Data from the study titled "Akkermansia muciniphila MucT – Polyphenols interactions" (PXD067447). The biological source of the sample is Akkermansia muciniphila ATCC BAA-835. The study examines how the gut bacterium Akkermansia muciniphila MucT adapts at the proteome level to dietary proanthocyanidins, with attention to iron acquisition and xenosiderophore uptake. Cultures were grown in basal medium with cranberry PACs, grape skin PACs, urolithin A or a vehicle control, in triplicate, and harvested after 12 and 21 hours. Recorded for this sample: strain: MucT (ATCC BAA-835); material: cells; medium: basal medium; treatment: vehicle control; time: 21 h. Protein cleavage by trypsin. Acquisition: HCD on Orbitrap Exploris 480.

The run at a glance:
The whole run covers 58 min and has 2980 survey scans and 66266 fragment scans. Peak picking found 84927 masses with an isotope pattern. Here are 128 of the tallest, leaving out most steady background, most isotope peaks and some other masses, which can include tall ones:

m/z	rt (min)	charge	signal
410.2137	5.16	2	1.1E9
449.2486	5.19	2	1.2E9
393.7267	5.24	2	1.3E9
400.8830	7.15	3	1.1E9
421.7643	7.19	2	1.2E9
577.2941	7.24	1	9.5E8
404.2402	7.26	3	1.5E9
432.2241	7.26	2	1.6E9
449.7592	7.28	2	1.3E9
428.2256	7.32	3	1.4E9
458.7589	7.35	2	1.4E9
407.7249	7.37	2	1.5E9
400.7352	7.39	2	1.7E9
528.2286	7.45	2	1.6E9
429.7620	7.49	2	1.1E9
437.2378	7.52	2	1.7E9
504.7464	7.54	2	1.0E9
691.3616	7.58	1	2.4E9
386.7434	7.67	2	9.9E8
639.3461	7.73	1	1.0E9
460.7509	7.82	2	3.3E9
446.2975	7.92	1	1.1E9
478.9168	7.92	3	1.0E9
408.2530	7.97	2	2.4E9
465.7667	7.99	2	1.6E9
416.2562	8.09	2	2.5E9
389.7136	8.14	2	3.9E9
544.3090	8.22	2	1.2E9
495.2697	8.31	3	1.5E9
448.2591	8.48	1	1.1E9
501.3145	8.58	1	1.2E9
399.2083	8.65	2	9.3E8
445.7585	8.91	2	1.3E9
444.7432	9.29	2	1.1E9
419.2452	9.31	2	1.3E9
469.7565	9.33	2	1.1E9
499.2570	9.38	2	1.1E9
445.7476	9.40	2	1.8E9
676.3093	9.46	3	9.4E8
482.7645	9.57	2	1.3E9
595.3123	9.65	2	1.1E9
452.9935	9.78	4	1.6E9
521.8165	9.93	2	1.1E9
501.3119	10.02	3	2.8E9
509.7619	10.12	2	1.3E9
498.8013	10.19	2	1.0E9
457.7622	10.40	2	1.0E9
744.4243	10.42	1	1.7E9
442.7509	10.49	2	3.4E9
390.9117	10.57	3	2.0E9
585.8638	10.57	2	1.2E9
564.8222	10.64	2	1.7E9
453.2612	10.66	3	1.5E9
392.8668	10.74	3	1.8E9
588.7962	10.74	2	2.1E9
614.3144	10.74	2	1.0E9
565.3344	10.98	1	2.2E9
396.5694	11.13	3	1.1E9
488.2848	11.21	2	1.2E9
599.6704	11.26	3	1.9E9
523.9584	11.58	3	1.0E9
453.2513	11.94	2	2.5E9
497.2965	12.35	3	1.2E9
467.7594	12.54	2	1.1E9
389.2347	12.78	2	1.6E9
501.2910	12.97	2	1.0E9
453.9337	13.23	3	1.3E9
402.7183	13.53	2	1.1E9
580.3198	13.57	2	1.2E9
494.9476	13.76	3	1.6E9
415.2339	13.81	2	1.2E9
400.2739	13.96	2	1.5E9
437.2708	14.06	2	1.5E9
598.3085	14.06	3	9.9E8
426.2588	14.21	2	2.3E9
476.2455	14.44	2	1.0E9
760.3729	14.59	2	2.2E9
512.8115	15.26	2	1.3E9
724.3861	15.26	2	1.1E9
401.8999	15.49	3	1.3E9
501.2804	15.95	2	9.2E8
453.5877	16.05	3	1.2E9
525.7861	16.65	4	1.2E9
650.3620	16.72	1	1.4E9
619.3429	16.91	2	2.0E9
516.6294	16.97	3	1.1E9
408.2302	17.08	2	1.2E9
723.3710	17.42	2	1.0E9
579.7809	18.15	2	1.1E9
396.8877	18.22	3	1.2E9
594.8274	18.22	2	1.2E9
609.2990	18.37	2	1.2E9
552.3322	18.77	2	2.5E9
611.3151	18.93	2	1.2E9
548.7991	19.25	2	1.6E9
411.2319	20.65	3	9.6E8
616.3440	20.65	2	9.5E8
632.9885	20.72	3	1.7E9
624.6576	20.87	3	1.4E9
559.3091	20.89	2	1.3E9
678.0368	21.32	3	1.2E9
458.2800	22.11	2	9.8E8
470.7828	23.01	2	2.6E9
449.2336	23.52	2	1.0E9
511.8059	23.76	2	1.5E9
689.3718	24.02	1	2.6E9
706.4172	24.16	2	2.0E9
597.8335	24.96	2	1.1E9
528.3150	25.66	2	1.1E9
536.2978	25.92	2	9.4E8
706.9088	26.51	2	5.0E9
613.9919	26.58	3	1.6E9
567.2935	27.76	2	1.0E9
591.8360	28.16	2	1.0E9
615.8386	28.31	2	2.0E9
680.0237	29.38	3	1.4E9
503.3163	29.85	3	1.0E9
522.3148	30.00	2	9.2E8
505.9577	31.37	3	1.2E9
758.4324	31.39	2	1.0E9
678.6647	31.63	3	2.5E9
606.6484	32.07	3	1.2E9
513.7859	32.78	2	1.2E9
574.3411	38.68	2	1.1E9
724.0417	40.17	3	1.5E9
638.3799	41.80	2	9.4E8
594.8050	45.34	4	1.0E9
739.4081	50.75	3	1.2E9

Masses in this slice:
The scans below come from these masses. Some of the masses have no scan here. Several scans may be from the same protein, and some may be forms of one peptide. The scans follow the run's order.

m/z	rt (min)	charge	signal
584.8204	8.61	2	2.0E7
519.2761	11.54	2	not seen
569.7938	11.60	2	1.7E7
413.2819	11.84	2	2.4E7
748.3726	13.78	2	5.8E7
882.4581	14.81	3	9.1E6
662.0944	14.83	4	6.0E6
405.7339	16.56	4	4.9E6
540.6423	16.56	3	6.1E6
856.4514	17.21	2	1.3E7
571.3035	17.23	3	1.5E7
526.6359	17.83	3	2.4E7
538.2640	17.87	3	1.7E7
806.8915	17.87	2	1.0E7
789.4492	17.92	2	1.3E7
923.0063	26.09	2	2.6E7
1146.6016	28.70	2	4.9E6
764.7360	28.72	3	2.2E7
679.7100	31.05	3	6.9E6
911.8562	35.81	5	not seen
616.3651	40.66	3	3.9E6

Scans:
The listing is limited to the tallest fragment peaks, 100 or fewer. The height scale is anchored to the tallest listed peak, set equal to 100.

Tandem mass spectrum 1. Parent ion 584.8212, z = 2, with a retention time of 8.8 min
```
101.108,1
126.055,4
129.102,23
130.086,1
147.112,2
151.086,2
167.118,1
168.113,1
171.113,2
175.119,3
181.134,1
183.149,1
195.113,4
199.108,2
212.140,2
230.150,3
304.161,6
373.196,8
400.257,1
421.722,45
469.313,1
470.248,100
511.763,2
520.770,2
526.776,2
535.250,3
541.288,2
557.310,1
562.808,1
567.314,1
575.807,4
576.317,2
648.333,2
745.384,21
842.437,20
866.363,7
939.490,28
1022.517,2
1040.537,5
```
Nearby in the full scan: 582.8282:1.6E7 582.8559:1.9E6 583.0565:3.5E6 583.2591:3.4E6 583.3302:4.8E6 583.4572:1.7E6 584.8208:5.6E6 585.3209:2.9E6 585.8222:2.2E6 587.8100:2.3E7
Annotation: y1 175.119, y2 304.161, y5 535.250, y6 648.333, y7 745.384, y7(2+) 373.196, y8 842.437, y8(2+) 421.722, y9 939.490, y9(2+) 470.248, y10 1040.537, y10(2+) 520.770, b2 230.150, y10-H2O(2+) 511.763, b2-H2O 212.140, a1 101.108, int. PP-CO 167.118, int. TP-CO 171.113, int. PP 195.113, int. TP 199.108
Proposed peptide: KTPPPISSGER
Match confidence: confident
Protein: PDZ domain-containing protein (Amuc_2107, B2UPN8)

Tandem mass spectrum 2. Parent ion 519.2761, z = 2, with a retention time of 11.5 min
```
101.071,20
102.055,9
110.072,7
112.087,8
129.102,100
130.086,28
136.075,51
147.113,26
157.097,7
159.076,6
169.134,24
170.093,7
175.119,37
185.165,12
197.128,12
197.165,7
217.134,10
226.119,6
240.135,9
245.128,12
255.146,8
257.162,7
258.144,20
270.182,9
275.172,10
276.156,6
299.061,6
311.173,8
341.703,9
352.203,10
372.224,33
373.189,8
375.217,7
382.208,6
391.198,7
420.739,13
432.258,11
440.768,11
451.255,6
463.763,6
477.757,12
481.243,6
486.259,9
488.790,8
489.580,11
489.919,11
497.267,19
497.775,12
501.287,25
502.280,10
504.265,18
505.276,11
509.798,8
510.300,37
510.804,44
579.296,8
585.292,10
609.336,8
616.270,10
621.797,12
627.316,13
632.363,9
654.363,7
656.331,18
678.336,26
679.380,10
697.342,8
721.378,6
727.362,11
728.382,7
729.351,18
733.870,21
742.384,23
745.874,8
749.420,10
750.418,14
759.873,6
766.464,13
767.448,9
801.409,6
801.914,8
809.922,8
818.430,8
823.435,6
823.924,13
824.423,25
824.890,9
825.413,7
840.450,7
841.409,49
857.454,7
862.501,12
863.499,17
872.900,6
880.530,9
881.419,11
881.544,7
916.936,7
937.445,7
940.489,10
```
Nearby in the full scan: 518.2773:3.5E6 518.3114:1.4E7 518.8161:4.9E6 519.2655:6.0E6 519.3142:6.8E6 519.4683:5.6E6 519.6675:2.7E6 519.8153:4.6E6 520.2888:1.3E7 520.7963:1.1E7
Annotation: y1 175.119, y5 585.292, y6 656.331, y7 727.362, y8 841.409, b2 197.128, b3 311.173, b4 382.208, a2 169.134, immonium H 110.072, immonium R-NH3 112.087
Proposed peptide: PVNAAMAAHR
Match confidence: likely
Protein: N5-carboxyaminoimidazole ribonucleotide mutase (purE, B2ULR5), if the peptide is right

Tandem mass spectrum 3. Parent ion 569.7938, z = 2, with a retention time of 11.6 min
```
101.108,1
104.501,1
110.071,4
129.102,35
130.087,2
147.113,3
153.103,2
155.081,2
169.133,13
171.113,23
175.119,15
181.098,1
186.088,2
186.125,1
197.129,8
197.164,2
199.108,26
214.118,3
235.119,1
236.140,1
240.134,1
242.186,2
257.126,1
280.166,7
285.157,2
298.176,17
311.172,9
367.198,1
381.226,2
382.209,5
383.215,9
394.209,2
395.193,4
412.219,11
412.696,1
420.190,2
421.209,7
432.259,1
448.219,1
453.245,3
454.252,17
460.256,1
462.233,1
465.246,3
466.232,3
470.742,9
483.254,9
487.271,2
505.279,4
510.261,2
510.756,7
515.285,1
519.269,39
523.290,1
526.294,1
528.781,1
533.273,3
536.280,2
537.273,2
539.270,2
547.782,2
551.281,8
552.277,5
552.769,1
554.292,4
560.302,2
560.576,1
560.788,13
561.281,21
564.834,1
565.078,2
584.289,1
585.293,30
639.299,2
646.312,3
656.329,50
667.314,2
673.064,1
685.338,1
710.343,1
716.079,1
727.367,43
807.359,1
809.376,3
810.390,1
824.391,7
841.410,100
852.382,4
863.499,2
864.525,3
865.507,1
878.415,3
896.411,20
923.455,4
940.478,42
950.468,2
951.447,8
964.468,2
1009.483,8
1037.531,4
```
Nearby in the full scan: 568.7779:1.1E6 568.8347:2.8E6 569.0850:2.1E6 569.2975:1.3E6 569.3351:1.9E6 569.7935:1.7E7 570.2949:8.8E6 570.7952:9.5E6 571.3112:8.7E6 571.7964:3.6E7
Annotation: y1 175.119, y3 383.215, y4 454.252, y5 585.293, y6 656.329, y7 727.367, y8 841.410, y8(2+) 421.209, y9 940.478, y9(2+) 470.742, y10 1037.531, y10(2+) 519.269, b2 199.108, b3 298.176, b4 412.219, b5 483.254, b6 554.292, b7 685.338, b10 964.468, y6-NH3 639.299, y7-NH3 710.343, y8-NH3 824.391, y8-NH3(2+) 412.696, y9-NH3 923.455, y9-NH3(2+) 462.233, y10-NH3(2+) 510.756, b2-H2O 181.098, b3-H2O 280.166, b4-H2O 394.209, b4-NH3 395.193, b5-H2O 465.246, b5-NH3 466.232, b6-H2O 536.280, a2 171.113, parent-H2O(2+) 560.788, parent-NH3(2+) 561.281, int. PV-CO 169.133, int. NA 186.088, int. VN-CO 186.125, int. PV 197.129, int. VN 214.118, int. NAA 257.126, int. VNA 285.157, int. PVN 311.172, int. PVNA 382.209, int. PVNAA 453.245, int. PVNAAM 584.289, immonium H 110.071
Proposed peptide: TPVNAAMAAHR
Match confidence: confident
Protein: N5-carboxyaminoimidazole ribonucleotide mutase (purE, B2ULR5)

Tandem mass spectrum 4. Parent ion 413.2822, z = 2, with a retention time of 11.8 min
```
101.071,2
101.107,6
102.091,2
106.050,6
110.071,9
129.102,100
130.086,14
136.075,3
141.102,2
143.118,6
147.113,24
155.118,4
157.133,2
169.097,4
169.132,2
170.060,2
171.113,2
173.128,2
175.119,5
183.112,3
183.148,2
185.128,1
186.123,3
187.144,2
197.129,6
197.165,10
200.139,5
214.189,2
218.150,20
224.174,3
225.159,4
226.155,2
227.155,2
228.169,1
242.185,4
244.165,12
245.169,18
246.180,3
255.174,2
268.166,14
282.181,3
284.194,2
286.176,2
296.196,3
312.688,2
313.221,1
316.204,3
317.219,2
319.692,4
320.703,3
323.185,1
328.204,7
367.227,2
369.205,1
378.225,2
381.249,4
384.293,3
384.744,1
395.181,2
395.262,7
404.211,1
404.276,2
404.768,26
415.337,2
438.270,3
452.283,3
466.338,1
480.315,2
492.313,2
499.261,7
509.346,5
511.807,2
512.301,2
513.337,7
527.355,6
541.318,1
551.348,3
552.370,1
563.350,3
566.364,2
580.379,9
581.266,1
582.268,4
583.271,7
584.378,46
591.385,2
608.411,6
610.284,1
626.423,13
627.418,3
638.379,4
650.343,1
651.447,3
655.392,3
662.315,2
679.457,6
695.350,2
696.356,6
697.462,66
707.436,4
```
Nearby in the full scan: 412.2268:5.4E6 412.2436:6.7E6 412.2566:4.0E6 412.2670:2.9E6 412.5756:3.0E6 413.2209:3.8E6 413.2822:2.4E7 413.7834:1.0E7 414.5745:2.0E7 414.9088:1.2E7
Annotation: y1 147.113, y2 246.180, y3 317.219, y5 527.355, y6 626.423, y7 697.462, b2 200.139, b5 509.346, b5(2+) 255.174, b6 580.379, b7 679.457, y1-H2O 129.102, y1-NH3 130.086, y2-H2O 228.169, b2-NH3 183.112, b3-NH3 282.181, b4-NH3 395.262, b5-NH3 492.313, b6-NH3 563.350, a1 101.107, parent-H2O(2+) 404.276, parent-NH3(2+) 404.768, int. PAV 268.166, int. AVLP 381.249
Proposed peptide: KAVLPAVK
Match confidence: confident
Protein: PDZ domain-containing protein (Amuc_2107, B2UPN8)

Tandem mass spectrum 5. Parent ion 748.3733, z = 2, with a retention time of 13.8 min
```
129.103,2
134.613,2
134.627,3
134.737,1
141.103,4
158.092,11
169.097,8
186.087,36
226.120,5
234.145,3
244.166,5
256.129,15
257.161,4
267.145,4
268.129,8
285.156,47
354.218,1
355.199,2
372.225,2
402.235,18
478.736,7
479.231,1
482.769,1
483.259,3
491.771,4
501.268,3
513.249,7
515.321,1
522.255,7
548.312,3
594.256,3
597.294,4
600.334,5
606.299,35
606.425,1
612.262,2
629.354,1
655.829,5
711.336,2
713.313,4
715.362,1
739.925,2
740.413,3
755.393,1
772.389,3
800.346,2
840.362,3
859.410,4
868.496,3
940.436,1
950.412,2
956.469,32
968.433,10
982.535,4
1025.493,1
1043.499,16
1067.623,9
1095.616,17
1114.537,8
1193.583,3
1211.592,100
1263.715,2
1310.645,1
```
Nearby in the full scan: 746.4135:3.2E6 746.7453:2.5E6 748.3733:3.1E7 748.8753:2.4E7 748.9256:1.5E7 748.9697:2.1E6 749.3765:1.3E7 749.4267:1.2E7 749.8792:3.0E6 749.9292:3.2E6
Annotation: y2 244.166, y3 372.225, y4 501.268, y5 600.334, y6 715.362, y7 772.389, y8 859.410, y9 956.469, y9(2+) 478.736, y10 1043.499, y10(2+) 522.255, y11 1114.537, y12 1211.592, y12(2+) 606.299, y13(2+) 655.829, b2 186.087, b3 285.156, y1-H2O 129.103, y3-NH3 355.199, y4-H2O 483.259, y10-H2O 1025.493, y10-H2O(2+) 513.249, y12-H2O 1193.583, y12-H2O(2+) 597.294, b3-H2O 267.145, b3-NH3 268.129, a2 158.092, a3 257.161, int. PA-CO 141.103, int. PA 169.097, int. QP 226.120, int. PAS 256.129
Proposed peptide: NAVPASPSGDVEQPK
Match confidence: confident
Protein: PDZ domain-containing protein (Amuc_2107, B2UPN8)

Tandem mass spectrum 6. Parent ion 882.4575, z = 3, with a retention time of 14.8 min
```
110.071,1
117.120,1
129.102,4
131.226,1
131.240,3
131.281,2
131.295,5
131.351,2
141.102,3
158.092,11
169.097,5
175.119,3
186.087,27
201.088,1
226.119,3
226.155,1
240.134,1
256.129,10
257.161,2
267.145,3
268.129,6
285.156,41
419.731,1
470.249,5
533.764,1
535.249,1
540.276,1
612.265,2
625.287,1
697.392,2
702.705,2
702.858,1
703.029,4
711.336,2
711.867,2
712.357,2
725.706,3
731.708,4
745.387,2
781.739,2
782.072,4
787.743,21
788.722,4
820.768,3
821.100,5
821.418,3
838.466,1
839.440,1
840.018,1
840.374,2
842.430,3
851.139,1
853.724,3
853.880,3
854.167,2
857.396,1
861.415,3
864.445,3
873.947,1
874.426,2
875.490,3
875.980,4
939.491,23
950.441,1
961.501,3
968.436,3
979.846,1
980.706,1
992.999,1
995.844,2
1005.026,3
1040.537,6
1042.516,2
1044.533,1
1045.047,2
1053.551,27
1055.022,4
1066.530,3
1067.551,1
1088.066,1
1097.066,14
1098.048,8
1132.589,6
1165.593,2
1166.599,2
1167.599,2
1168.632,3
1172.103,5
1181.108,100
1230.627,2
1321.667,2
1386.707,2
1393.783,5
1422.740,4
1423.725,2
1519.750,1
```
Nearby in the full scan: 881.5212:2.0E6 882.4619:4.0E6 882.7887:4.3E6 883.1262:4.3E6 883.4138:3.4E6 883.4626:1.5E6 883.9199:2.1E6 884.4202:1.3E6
Compared with scan 5, the neutral mass is about 1149.62 Da heavier. Shared peaks include that scan's b2 and b3. Shifted by that mass, divided by the ion's charge: scan 5's y2 to 1393.783 (y13 here), y9(2+) to 1053.551 (y20(2+) here), y10(2+) to 1097.066 (y21(2+) here), y12(2+) to 1181.108 (y23(2+) here), y13(2+) to 1230.627 (y24(2+) here).
Annotation: y1 175.119, y5 535.249, y5(2+) 268.129, y7 745.387, y8 842.430, y9 939.491, y9(2+) 470.249, y10 1040.537, y11 1168.632, y13 1393.783, y13(2+) 697.392, y16(2+) 875.490, y18(2+) 961.501, y19(2+) 1005.026, y20(2+) 1053.551, y21(2+) 1097.066, y22(2+) 1132.589, y23(2+) 1181.108, y23(3+) 787.743, y24(2+) 1230.627, y24(3+) 820.768, b2 186.087, b3 285.156, b6 540.276, y20-H2O(2+) 1044.533, y20-NH3(2+) 1045.047, y21-H2O(2+) 1088.066, y23-H2O(2+) 1172.103, b3-H2O 267.145, a2 158.092, a3 257.161, int. PA-CO 141.102, int. PA 169.097, int. QP 226.119, int. PK 226.155, int. PAS 256.129, y24(3+)+i 821.100
Proposed peptide: NAVPASPSGDVEQPKKTPPPISSGER
Match confidence: confident
Protein: PDZ domain-containing protein (Amuc_2107, B2UPN8)

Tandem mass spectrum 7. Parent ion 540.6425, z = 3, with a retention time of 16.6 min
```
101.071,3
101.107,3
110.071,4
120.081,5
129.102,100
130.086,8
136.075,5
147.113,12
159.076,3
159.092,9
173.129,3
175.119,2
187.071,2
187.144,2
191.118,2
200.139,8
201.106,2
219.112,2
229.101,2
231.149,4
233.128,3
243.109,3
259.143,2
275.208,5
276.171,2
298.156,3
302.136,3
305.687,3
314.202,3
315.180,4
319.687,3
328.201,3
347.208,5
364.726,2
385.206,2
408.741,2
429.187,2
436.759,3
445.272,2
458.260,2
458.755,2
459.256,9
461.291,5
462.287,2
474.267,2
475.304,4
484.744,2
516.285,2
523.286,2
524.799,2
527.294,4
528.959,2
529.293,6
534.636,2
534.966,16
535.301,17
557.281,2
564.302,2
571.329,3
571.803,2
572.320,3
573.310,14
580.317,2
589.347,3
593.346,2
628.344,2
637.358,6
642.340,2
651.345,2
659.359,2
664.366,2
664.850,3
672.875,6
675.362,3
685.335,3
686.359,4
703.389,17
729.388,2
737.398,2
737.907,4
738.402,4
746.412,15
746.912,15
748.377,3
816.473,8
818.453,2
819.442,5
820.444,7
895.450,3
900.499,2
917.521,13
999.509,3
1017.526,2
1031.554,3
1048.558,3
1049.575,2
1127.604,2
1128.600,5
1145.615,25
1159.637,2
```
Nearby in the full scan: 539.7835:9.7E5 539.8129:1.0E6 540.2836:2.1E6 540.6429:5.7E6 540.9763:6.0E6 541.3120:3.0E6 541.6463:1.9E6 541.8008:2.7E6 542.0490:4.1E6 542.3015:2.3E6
Annotation: y1 147.113, y2 275.208, y3 461.291, y3(2+) 231.149, y4 589.347, y6 816.473, y6(2+) 408.741, y7(2+) 459.256, y8 1048.558, y9 1145.615, y9(2+) 573.310, y10(2+) 637.358, y11(2+) 672.875, y12(2+) 746.412, b2 276.171, b3 347.208, b4 475.304, b6 703.389, b8 917.521, b9 1031.554, b9(2+) 516.285, b10 1159.637, b10(2+) 580.317, b12(2+) 737.398, y1-H2O 129.102, y1-NH3 130.086, y4-NH3 572.320, y9-H2O 1127.604, y9-NH3 1128.600, y9-H2O(2+) 564.302, y10-H2O(2+) 628.344, y11-NH3(2+) 664.366, y12-NH3(2+) 737.907, b2-NH3 259.143, b6-NH3 686.359, b8-NH3 900.499, b10-NH3(2+) 571.803, b11-NH3(2+) 664.850, a1 101.107, parent-H2O(3+) 534.636, parent-NH3(3+) 534.966, int. FA-CO 191.118, int. AK 200.139, int. PM-CO 201.106, int. FA 219.112, int. PM 229.101, int. NQ 243.109, int. WK 315.180, int. NQW 429.187, int. NQWK 557.281, int. PMTLNQ 685.335, immonium Q 101.071, immonium F 120.081, immonium W 159.092, parent-NH3(3+)+i 535.301, y12(2+)+i 746.912
Proposed peptide: KFAKPMTLNQWKK
Match confidence: confident
Protein: PDZ domain-containing protein (Amuc_2107, B2UPN8)

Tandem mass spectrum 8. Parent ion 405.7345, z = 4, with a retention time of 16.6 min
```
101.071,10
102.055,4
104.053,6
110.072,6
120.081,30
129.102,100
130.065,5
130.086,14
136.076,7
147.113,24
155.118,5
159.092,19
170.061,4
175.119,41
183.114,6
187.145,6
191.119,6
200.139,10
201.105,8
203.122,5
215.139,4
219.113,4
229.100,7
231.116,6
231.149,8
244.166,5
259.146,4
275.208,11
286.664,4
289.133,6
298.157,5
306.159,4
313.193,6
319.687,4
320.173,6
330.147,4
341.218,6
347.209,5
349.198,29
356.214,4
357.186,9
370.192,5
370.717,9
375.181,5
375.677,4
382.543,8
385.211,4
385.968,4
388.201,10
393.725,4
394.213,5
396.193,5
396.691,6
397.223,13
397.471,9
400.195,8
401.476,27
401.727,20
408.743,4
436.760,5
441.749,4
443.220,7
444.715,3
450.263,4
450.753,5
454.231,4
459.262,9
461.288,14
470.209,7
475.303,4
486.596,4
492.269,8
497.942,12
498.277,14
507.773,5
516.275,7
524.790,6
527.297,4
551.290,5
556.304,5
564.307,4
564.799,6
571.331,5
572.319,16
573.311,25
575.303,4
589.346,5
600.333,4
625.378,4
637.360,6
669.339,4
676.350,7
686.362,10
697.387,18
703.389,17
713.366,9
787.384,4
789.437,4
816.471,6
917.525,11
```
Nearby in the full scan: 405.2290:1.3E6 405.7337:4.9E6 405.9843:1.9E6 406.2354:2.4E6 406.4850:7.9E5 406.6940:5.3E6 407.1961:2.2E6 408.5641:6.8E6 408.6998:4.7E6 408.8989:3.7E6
Same neutral mass as scan 7, at another charge and at about the same time. Recurring here: that scan's y2, y3, y3(2+), y4, y6, y6(2+), y9(2+) and y10(2+).
Annotation: y1 147.113, y2 275.208, y3 461.288, y3(2+) 231.149, y4 589.346, y6 816.471, y6(2+) 408.743, y8(2+) 524.790, y9(2+) 573.311, y9(3+) 382.543, y10(2+) 637.360, y12(3+) 497.942, b3 347.209, b4 475.303, b6 703.389, b8 917.525, b8(2+) 459.262, y1-H2O 129.102, y1-NH3 130.086, y4-H2O 571.331, y4-NH3 572.319, y4-NH3(2+) 286.664, y8-NH3(2+) 516.275, y9-H2O(2+) 564.307, y9-NH3(2+) 564.799, b2-NH3 259.146, b6-NH3 686.362, b7-H2O(2+) 393.725, b7-NH3(2+) 394.213, b8-H2O(2+) 450.263, b8-NH3(2+) 450.753, b9-NH3(2+) 507.773, parent-NH3(4+) 401.476, int. PMT 330.147, immonium Q 101.071, immonium M 104.053, immonium F 120.081, immonium W 159.092, parent-NH3(4+)+i 401.727, y12(3+)+i 498.277
Proposed peptide: KFAKPMTLNQWKK
Match confidence: confident
Protein: PDZ domain-containing protein (Amuc_2107, B2UPN8)

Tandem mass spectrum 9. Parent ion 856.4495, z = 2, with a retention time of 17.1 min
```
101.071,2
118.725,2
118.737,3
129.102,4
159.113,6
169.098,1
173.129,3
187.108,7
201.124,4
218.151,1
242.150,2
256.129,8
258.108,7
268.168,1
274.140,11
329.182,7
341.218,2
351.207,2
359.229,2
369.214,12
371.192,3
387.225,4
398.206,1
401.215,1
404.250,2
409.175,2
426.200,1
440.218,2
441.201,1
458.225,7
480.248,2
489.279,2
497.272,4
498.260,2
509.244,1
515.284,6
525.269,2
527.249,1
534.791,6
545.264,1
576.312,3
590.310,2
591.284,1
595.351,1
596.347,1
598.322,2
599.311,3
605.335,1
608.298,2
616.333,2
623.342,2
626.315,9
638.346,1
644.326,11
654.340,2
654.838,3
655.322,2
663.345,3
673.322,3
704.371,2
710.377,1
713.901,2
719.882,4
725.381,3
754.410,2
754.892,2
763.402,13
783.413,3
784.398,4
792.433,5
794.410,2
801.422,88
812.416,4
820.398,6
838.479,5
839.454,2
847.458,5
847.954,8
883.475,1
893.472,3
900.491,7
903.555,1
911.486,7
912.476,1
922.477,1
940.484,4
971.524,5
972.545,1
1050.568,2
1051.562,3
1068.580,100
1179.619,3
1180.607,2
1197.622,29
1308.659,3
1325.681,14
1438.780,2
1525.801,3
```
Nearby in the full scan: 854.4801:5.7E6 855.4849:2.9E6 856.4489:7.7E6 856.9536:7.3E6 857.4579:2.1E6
Annotation: y4 489.279, y5 576.312, y6 704.371, y7 801.422, y8 900.491, y9 971.524, y10 1068.580, y10(2+) 534.791, y11 1197.622, y11(2+) 599.311, y12 1325.681, y12(2+) 663.345, y13 1438.780, y13(2+) 719.882, y14 1525.801, y14(2+) 763.402, b2 187.108, b3 274.140, b4 387.225, b5 515.284, b6 644.326, b8 812.416, b9 911.486, y1-H2O 129.102, y7-NH3 784.398, y10-H2O 1050.568, y10-NH3 1051.562, y11-H2O 1179.619, y11-NH3 1180.607, y11-H2O(2+) 590.310, y12-NH3 1308.659, y12-H2O(2+) 654.340, y12-NH3(2+) 654.838, y14-NH3(2+) 754.892, b2-H2O 169.098, b3-H2O 256.129, b4-H2O 369.214, b5-H2O 497.272, b5-NH3 498.260, b6-H2O 626.315, b8-H2O 794.410, b9-H2O 893.472, a2 159.113, a4 359.229, a6 616.333, int. SL-CO 173.129, int. SL 201.124, int. LQ 242.150, int. QE 258.108, int. PAV 268.168, int. SLQ 329.182, int. LQE 371.192, int. QEPA 426.200, int. SLQE 458.225, immonium Q 101.071
Proposed peptide: SVSLQEPAVPQSGREK
Match confidence: probable
Protein: PDZ domain-containing protein (Amuc_2107, B2UPN8)

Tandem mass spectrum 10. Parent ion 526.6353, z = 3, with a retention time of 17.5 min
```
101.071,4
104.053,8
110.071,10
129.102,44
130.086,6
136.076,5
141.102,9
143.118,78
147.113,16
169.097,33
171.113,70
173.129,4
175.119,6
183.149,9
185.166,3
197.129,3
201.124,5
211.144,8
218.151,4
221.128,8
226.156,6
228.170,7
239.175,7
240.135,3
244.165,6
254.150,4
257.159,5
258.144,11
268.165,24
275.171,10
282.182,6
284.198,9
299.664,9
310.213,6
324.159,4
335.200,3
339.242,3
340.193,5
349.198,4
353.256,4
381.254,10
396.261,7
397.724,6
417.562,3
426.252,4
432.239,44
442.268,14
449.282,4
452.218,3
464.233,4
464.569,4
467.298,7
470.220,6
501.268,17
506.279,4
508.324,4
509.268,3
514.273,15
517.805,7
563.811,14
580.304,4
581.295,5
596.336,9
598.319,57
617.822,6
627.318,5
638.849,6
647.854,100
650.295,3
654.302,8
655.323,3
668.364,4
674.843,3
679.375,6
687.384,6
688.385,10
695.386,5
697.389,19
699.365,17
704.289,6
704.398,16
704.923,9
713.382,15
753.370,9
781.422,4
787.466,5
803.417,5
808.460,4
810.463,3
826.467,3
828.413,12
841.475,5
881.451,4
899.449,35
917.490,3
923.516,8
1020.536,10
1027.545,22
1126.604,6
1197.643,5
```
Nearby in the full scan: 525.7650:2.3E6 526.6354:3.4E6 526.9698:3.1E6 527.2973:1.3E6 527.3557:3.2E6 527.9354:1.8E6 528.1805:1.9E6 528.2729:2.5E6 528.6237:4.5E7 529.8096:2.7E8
Annotation: y1 147.113, y2 275.171, y4 501.268, y5 598.319, y5(2+) 299.664, y6 699.365, y7 828.413, y8 899.449, y9 1027.545, y9(2+) 514.273, y10 1126.604, y10(2+) 563.811, y11 1197.643, y12(2+) 647.854, y12(3+) 432.239, y13(2+) 704.398, b2 171.113, b3 284.198, b4 381.254, y1-H2O 129.102, y1-NH3 130.086, y2-H2O 257.159, y2-NH3 258.144, y5-H2O 580.304, y5-NH3 581.295, y8-H2O 881.451, y12-H2O(2+) 638.849, y13-H2O(2+) 695.386, a2 143.118, a4 353.256, int. PA-CO 141.102, int. PA 169.097, int. LP-CO 183.149, int. LP 211.144, int. VK 228.170, int. PAV 268.165, int. LPA 282.182, int. VLP 310.213, int. PAVK 396.261, int. PPEQ 452.218, int. PAVKA 467.298, immonium Q 101.071
Proposed peptide: AVLPAVKAETPPEQK
Match confidence: confident
Protein: PDZ domain-containing protein (Amuc_2107, B2UPN8)

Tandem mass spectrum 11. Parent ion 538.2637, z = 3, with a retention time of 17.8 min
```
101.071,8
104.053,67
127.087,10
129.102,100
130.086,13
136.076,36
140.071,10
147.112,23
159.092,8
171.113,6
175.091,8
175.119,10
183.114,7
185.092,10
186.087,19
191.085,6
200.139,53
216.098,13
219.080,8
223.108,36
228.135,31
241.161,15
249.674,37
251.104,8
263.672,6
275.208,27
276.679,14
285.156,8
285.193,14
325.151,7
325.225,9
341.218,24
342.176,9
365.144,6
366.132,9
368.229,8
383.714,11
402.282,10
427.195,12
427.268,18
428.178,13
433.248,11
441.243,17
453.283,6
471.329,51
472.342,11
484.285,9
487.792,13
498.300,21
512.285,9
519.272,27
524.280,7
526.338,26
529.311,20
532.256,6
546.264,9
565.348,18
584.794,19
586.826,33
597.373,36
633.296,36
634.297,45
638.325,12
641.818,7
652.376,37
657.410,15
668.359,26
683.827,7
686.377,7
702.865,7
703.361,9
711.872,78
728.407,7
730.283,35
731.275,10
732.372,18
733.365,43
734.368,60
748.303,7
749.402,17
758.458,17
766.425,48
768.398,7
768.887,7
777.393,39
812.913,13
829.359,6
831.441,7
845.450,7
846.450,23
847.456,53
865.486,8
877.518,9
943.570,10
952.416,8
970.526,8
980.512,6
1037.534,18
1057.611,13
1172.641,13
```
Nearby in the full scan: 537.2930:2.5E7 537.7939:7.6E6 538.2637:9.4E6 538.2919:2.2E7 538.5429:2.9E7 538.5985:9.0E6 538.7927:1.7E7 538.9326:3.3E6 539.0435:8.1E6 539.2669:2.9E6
Annotation: y1 147.112, y3 402.282, y4 565.348, y5 652.376, y6 766.425, y6(2+) 383.714, y7 865.486, y7(2+) 433.248, y8 980.512, y9 1037.534, y9(2+) 519.272, y10(2+) 584.794, y11(2+) 641.818, y1-H2O 129.102, y1-NH3 130.086, y6-NH3 749.402, y11-NH3(2+) 633.296, y12-NH3(2+) 683.827, b4-H2O 427.195, b4-NH3 428.178, b7-H2O 730.283, b8-H2O 829.359, a1 101.071, parent-H2O(3+) 532.256, int. NSY 365.144, immonium M 104.053, immonium Y 136.076
Proposed peptide: QTTNMGDVNSYVRK
Match confidence: confident
Protein: PDZ domain-containing protein (Amuc_2107, B2UPN8)
Probable co-eluting peptide: IKGQVAMSYDNGKTWPVKK (4+, m/z 538.29): y2 275.208, b4 427.268, y4 471.329, b5 526.338, b6 597.373, y5 657.410, b7 728.407, y6 758.458, y8 943.570, y9 1057.611, y10 1172.641

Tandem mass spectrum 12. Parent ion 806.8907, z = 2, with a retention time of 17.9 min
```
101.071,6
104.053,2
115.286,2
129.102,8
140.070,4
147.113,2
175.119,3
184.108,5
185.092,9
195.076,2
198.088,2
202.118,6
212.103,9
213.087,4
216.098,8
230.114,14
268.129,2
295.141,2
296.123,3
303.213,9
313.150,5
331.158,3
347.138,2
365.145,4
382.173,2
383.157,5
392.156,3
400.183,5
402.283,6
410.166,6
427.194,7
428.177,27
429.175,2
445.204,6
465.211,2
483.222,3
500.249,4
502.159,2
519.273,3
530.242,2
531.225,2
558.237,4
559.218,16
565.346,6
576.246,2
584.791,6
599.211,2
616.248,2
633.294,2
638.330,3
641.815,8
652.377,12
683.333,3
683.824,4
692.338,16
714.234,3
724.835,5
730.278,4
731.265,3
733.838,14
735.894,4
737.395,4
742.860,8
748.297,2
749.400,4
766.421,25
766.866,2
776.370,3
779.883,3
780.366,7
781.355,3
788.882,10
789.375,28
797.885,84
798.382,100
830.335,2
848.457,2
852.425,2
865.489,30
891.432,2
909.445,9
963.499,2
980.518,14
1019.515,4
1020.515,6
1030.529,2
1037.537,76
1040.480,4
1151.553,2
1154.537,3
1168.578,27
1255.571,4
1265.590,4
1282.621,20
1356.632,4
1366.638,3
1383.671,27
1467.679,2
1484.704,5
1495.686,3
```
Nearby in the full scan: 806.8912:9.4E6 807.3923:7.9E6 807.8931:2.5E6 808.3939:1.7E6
The same neutral mass as scan 11, at another charge and at about the same time. Recurring here: scan 11's y5, y6, y7, y8, y9, y9(2+), y10(2+) and y11(2+).
Annotation: y1 147.113, y2 303.213, y3 402.283, y4 565.346, y5 652.377, y6 766.421, y7 865.489, y8 980.518, y9 1037.537, y9(2+) 519.273, y10 1168.578, y10(2+) 584.791, y11 1282.621, y11(2+) 641.815, y12 1383.671, y12(2+) 692.338, y13 1484.704, y13(2+) 742.860, b2 230.114, b3 331.158, b4 445.204, b5 576.246, b7 748.297, b13(2+) 733.838, y1-H2O 129.102, y6-NH3 749.400, y7-NH3 848.457, y9-NH3 1020.515, y10-NH3 1151.553, y11-NH3 1265.590, y12-NH3 1366.638, y12-H2O(2+) 683.333, y12-NH3(2+) 683.824, y13-NH3 1467.679, b2-H2O 212.103, b2-NH3 213.087, b3-H2O 313.150, b4-H2O 427.194, b4-NH3 428.177, b5-H2O 558.237, b5-NH3 559.218, b7-H2O 730.278, b7-NH3 731.265, b8-NH3 830.335, b13-H2O(2+) 724.835, a1 101.071, a2 202.118, parent-H2O(2+) 797.885, parent-NH3(2+) 798.382, int. TN-H2O 198.088, int. TN 216.098, int. TNM 347.138, int. NSY 365.145, immonium M 104.053
Proposed peptide: QTTNMGDVNSYVRK
Match confidence: confident
Protein: PDZ domain-containing protein (Amuc_2107, B2UPN8)

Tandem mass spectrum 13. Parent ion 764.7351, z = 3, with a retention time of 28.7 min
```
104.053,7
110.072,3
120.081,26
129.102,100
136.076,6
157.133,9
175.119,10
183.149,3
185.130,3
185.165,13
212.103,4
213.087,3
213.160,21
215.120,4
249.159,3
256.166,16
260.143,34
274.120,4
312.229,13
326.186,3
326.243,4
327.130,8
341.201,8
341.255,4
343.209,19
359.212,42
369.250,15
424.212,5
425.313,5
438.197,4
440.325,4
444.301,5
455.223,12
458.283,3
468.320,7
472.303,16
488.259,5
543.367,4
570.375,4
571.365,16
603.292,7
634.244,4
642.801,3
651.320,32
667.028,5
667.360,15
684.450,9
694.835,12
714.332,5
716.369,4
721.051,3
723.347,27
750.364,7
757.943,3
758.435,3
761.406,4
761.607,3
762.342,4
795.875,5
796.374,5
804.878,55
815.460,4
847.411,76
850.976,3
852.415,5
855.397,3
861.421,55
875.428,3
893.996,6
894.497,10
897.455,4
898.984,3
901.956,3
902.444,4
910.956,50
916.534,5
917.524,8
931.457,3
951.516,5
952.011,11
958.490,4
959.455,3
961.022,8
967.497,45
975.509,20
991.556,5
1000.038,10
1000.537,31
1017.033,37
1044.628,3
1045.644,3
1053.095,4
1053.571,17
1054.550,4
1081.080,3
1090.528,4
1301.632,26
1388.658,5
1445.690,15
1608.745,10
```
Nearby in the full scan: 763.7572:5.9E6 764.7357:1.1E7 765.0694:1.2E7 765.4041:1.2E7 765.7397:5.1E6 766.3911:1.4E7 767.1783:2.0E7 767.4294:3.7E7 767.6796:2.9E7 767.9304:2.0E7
Annotation: y1 175.119, y3 343.209, y5 603.292, y6 750.364, y7 847.411, y7(2+) 424.212, y8 975.509, y8(2+) 488.259, y9 1090.528, y11 1301.632, y11(2+) 651.320, y12 1388.658, y12(2+) 694.835, y13 1445.690, y13(2+) 723.347, y14 1608.745, y14(2+) 804.878, y15(2+) 861.421, y16(2+) 910.956, y17(2+) 967.497, y18(2+) 1017.033, y19(2+) 1081.080, y19(3+) 721.051, b2 260.143, b3 359.212, b5 571.365, b6 684.450, y3-NH3 326.186, y4-NH3 455.223, y8-NH3 958.490, y11-NH3(2+) 642.801, y14-H2O(2+) 795.875, y15-H2O(2+) 852.415, b3-H2O 341.201, a5 543.367, int. VI-CO 185.165, int. PN 212.103, int. VI 213.160, int. VIV 312.229, int. IVI 326.243, int. PND 327.130, int. KVI 341.255, int. VIVI 425.313, int. KVIV 440.325, immonium M 104.053, immonium F 120.081, immonium Y 136.076, y14-H2O(2+)+i 796.374
Proposed peptide: MKVIVIYGSPNDKPFMEPAR
Match confidence: confident
Protein: N5-carboxyaminoimidazole ribonucleotide mutase (purE, B2ULR5)

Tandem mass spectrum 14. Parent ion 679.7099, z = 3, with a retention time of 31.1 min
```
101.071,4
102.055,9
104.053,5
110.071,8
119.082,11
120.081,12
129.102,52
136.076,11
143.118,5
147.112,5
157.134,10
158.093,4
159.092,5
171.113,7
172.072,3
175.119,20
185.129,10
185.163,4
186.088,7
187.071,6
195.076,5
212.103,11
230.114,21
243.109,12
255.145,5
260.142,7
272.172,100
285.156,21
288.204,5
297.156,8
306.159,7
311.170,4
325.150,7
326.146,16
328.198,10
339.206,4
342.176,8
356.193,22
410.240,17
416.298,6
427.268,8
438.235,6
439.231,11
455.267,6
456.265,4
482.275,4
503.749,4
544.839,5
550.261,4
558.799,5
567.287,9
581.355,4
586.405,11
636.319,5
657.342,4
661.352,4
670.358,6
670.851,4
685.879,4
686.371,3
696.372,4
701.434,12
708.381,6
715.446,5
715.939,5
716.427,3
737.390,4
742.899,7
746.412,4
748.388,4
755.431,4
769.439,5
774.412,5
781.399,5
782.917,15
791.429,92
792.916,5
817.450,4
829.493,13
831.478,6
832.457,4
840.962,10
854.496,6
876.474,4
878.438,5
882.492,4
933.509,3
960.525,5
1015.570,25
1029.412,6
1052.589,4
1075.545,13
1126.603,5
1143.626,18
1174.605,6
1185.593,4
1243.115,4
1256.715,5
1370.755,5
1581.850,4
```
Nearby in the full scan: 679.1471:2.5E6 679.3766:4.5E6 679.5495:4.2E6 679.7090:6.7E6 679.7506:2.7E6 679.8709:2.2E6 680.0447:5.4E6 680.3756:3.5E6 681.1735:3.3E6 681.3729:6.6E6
Annotation: y1 175.119, y2 288.204, y3 416.298, y5 586.405, y6 701.434, y7 829.493, y8 1015.570, y9 1143.626, y10 1256.715, y11 1370.755, y11(2+) 685.879, y12(2+) 742.899, y13 1581.850, y13(2+) 791.429, y14(2+) 840.962, y15(2+) 876.474, y16(2+) 933.509, b2 171.113, b3 285.156, b4 356.193, b5 455.267, y1-NH3 158.093, y9-NH3 1126.603, y13-NH3(2+) 782.917, y14-NH3(2+) 832.457, b5-NH3 438.235, a2 143.118, a4 328.198, a5 427.268, int. GNA 243.109, int. VPN 311.170, int. PNN 326.146, int. NNL 342.176, int. PNNL 439.231, int. PNNLQ 567.287, immonium Q 101.071, immonium W 159.092
Proposed peptide: LGNAVPNNLQWQDAVKLR isolated at M+1
Match confidence: probable

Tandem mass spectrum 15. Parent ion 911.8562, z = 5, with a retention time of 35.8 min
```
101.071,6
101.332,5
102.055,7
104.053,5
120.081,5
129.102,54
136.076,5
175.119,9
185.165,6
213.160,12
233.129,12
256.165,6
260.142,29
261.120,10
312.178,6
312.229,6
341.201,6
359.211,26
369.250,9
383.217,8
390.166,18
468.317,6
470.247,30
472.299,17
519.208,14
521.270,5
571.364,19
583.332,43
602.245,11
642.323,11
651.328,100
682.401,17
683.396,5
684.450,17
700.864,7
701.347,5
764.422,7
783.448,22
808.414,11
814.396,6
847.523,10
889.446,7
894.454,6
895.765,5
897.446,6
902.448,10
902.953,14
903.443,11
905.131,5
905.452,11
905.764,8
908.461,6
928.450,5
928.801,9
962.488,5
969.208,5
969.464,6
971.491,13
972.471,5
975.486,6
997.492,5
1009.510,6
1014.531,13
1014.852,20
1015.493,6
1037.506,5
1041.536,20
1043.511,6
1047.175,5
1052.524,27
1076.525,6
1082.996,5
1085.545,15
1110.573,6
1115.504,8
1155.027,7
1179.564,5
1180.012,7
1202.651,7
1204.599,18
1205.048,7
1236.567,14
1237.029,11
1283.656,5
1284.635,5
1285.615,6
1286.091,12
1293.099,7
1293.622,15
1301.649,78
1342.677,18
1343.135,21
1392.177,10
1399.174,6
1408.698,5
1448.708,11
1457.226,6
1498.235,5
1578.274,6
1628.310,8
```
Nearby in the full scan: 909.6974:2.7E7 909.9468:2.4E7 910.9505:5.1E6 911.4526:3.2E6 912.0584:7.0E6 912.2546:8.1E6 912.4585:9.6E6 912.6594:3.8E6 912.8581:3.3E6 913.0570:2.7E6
Relative to scan 13, the neutral mass is about 2263.06 Da heavier. The peaks in common include that scan's b2, b3, b5, b6 and y1.
Annotation: y1 175.119, y2 312.178, y3 383.217, y4 470.247, y5 583.332, y6 682.401, y7 783.448, y9 1041.536, y9(2+) 521.270, y10 1204.599, y11 1301.649, y11(2+) 651.328, y12(2+) 700.864, y26(3+) 1037.506, b2 260.142, b3 359.211, b4 472.299, b5 571.364, b6 684.450, b7 847.523, b11 1202.651, b17(2+) 975.486, b22(2+) 1283.656, b23(3+) 905.131, b24(3+) 928.801, b25(3+) 971.491, b27(2+) 1578.274, b27(3+) 1052.524, b28(3+) 1085.545, y11-NH3 1284.635, y11-H2O(2+) 642.323, b3-H2O 341.201, parent-NH3(5+) 908.461, int. VI-CO 185.165, int. VI 213.160, int. VIV 312.229, int. PYE 390.166, int. PYEE 519.208, immonium Q 101.071, immonium E 102.055, immonium M 104.053, immonium F 120.081, immonium Y 136.076
Proposed peptide: MKVIVIYGSPNDKPFMEPAREYFAQENVPYEETVLSAHR
Match confidence: confident
Protein: N5-carboxyaminoimidazole ribonucleotide mutase (purE, B2ULR5)

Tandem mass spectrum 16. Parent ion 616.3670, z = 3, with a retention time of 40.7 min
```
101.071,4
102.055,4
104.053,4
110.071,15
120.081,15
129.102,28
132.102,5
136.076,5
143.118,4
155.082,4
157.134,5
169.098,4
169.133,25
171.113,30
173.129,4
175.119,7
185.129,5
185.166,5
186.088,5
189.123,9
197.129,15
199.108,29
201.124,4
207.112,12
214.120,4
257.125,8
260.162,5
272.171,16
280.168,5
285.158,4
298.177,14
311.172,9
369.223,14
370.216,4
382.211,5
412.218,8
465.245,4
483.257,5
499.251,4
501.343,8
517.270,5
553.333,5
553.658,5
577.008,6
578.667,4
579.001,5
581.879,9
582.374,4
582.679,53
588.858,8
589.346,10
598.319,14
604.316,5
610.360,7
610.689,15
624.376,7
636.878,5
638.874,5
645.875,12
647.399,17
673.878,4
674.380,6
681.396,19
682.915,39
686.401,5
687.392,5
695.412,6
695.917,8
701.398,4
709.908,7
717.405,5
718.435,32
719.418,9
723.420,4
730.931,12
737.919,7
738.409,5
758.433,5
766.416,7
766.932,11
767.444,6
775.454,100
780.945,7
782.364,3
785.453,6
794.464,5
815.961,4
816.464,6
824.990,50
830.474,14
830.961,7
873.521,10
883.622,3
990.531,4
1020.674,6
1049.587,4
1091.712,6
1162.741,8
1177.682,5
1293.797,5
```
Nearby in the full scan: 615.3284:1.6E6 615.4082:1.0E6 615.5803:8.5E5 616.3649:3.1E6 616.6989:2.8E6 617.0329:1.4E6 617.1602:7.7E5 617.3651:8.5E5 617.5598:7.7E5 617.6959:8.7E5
Against scan 3, the neutral mass is about 708.51 Da heavier. Shared peaks include scan 3's b2, b3, b4 and b5. Shifted by that mass, divided by the ion's charge: that scan's y1 to 883.622 (y8 here), y3 to 1091.712 (y10 here), y4 to 1162.741 (y11 here), y5 to 1293.797 (y12 here), y8(2+) to 775.454 (y15(2+) here).
Annotation: y1 132.102, y2 189.123, y3 260.162, y5 501.343, y8 883.622, y9 1020.674, y10 1091.712, y11 1162.741, y11(2+) 581.879, y12 1293.797, y12(2+) 647.399, y13(2+) 682.915, y14(2+) 718.435, y15(2+) 775.454, y16(2+) 824.990, y17(2+) 873.521, y17(3+) 582.679, b2 199.108, b3 298.177, b4 412.218, b5 483.257, b13(2+) 673.878, b14(2+) 737.919, b15(2+) 794.464, y12-NH3(2+) 638.874, y14-NH3(2+) 709.908, y15-NH3(2+) 766.932, y16-NH3(2+) 816.464, b3-H2O 280.168, b5-H2O 465.245, b15-H2O(2+) 785.453, a2 171.113, parent-H2O(3+) 610.360, parent-NH3(3+) 610.689, int. LA-CO 157.134, int. PV-CO 169.133, int. LA 185.129, int. NA 186.088, int. PV 197.129, int. VN 214.120, int. NAA 257.125, int. VNA 285.158, int. PVN 311.172, int. PVNA 382.211, immonium M 104.053, immonium H 110.071
Proposed peptide: TPVNAAMAAHRILKLAGL
Match confidence: probable
Protein: N5-carboxyaminoimidazole ribonucleotide mutase (purE, B2ULR5)

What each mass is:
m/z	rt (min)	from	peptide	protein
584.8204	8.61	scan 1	KTPPPISSGER	PDZ domain-containing protein (B2UPN8)
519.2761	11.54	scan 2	PVNAAMAAHR (uncertain)	purE, if the peptide is right
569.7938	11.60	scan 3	TPVNAAMAAHR	purE
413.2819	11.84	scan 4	KAVLPAVK	PDZ domain-containing protein (B2UPN8)
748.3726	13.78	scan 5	NAVPASPSGDVEQPK	PDZ domain-containing protein (B2UPN8)
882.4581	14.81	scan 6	NAVPASPSGDVEQPKKTPPPISSGER	PDZ domain-containing protein (B2UPN8)
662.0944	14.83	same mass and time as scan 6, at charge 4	NAVPASPSGDVEQPKKTPPPISSGER	PDZ domain-containing protein (B2UPN8)
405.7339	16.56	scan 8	KFAKPMTLNQWKK	PDZ domain-containing protein (B2UPN8)
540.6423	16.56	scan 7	KFAKPMTLNQWKK	PDZ domain-containing protein (B2UPN8)
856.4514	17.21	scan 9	SVSLQEPAVPQSGREK	PDZ domain-containing protein (B2UPN8)
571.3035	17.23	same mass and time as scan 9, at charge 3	SVSLQEPAVPQSGREK	PDZ domain-containing protein (B2UPN8)
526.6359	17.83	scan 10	AVLPAVKAETPPEQK	PDZ domain-containing protein (B2UPN8)
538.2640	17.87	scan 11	QTTNMGDVNSYVRK	PDZ domain-containing protein (B2UPN8)
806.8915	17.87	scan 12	QTTNMGDVNSYVRK	PDZ domain-containing protein (B2UPN8)
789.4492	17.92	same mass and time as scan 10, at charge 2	AVLPAVKAETPPEQK	PDZ domain-containing protein (B2UPN8)
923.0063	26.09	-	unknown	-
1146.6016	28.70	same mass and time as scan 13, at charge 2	MKVIVIYGSPNDKPFMEPAR	purE
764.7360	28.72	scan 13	MKVIVIYGSPNDKPFMEPAR	purE
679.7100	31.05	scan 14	LGNAVPNNLQWQDAVKLR isolated at M+1	-
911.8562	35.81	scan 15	MKVIVIYGSPNDKPFMEPAREYFAQENVPYEETVLSAHR	purE
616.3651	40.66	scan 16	TPVNAAMAAHRILKLAGL	purE

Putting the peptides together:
- Scans 1, 4, 5, 6, 7, 8, 9, 10, 11 and 12: 8 peptides of PDZ domain-containing protein (Amuc_2107, B2UPN8). These scans cover residues 184-199, 208-249 and 318-343 of its 1458 residues.
- Scans 3, 13, 15 and 16: 4 peptides of N5-carboxyaminoimidazole ribonucleotide mutase (purE, B2ULR5). These scans cover residues 1-39 and 119-136 of its 136 residues. Scan 2 may belong here too.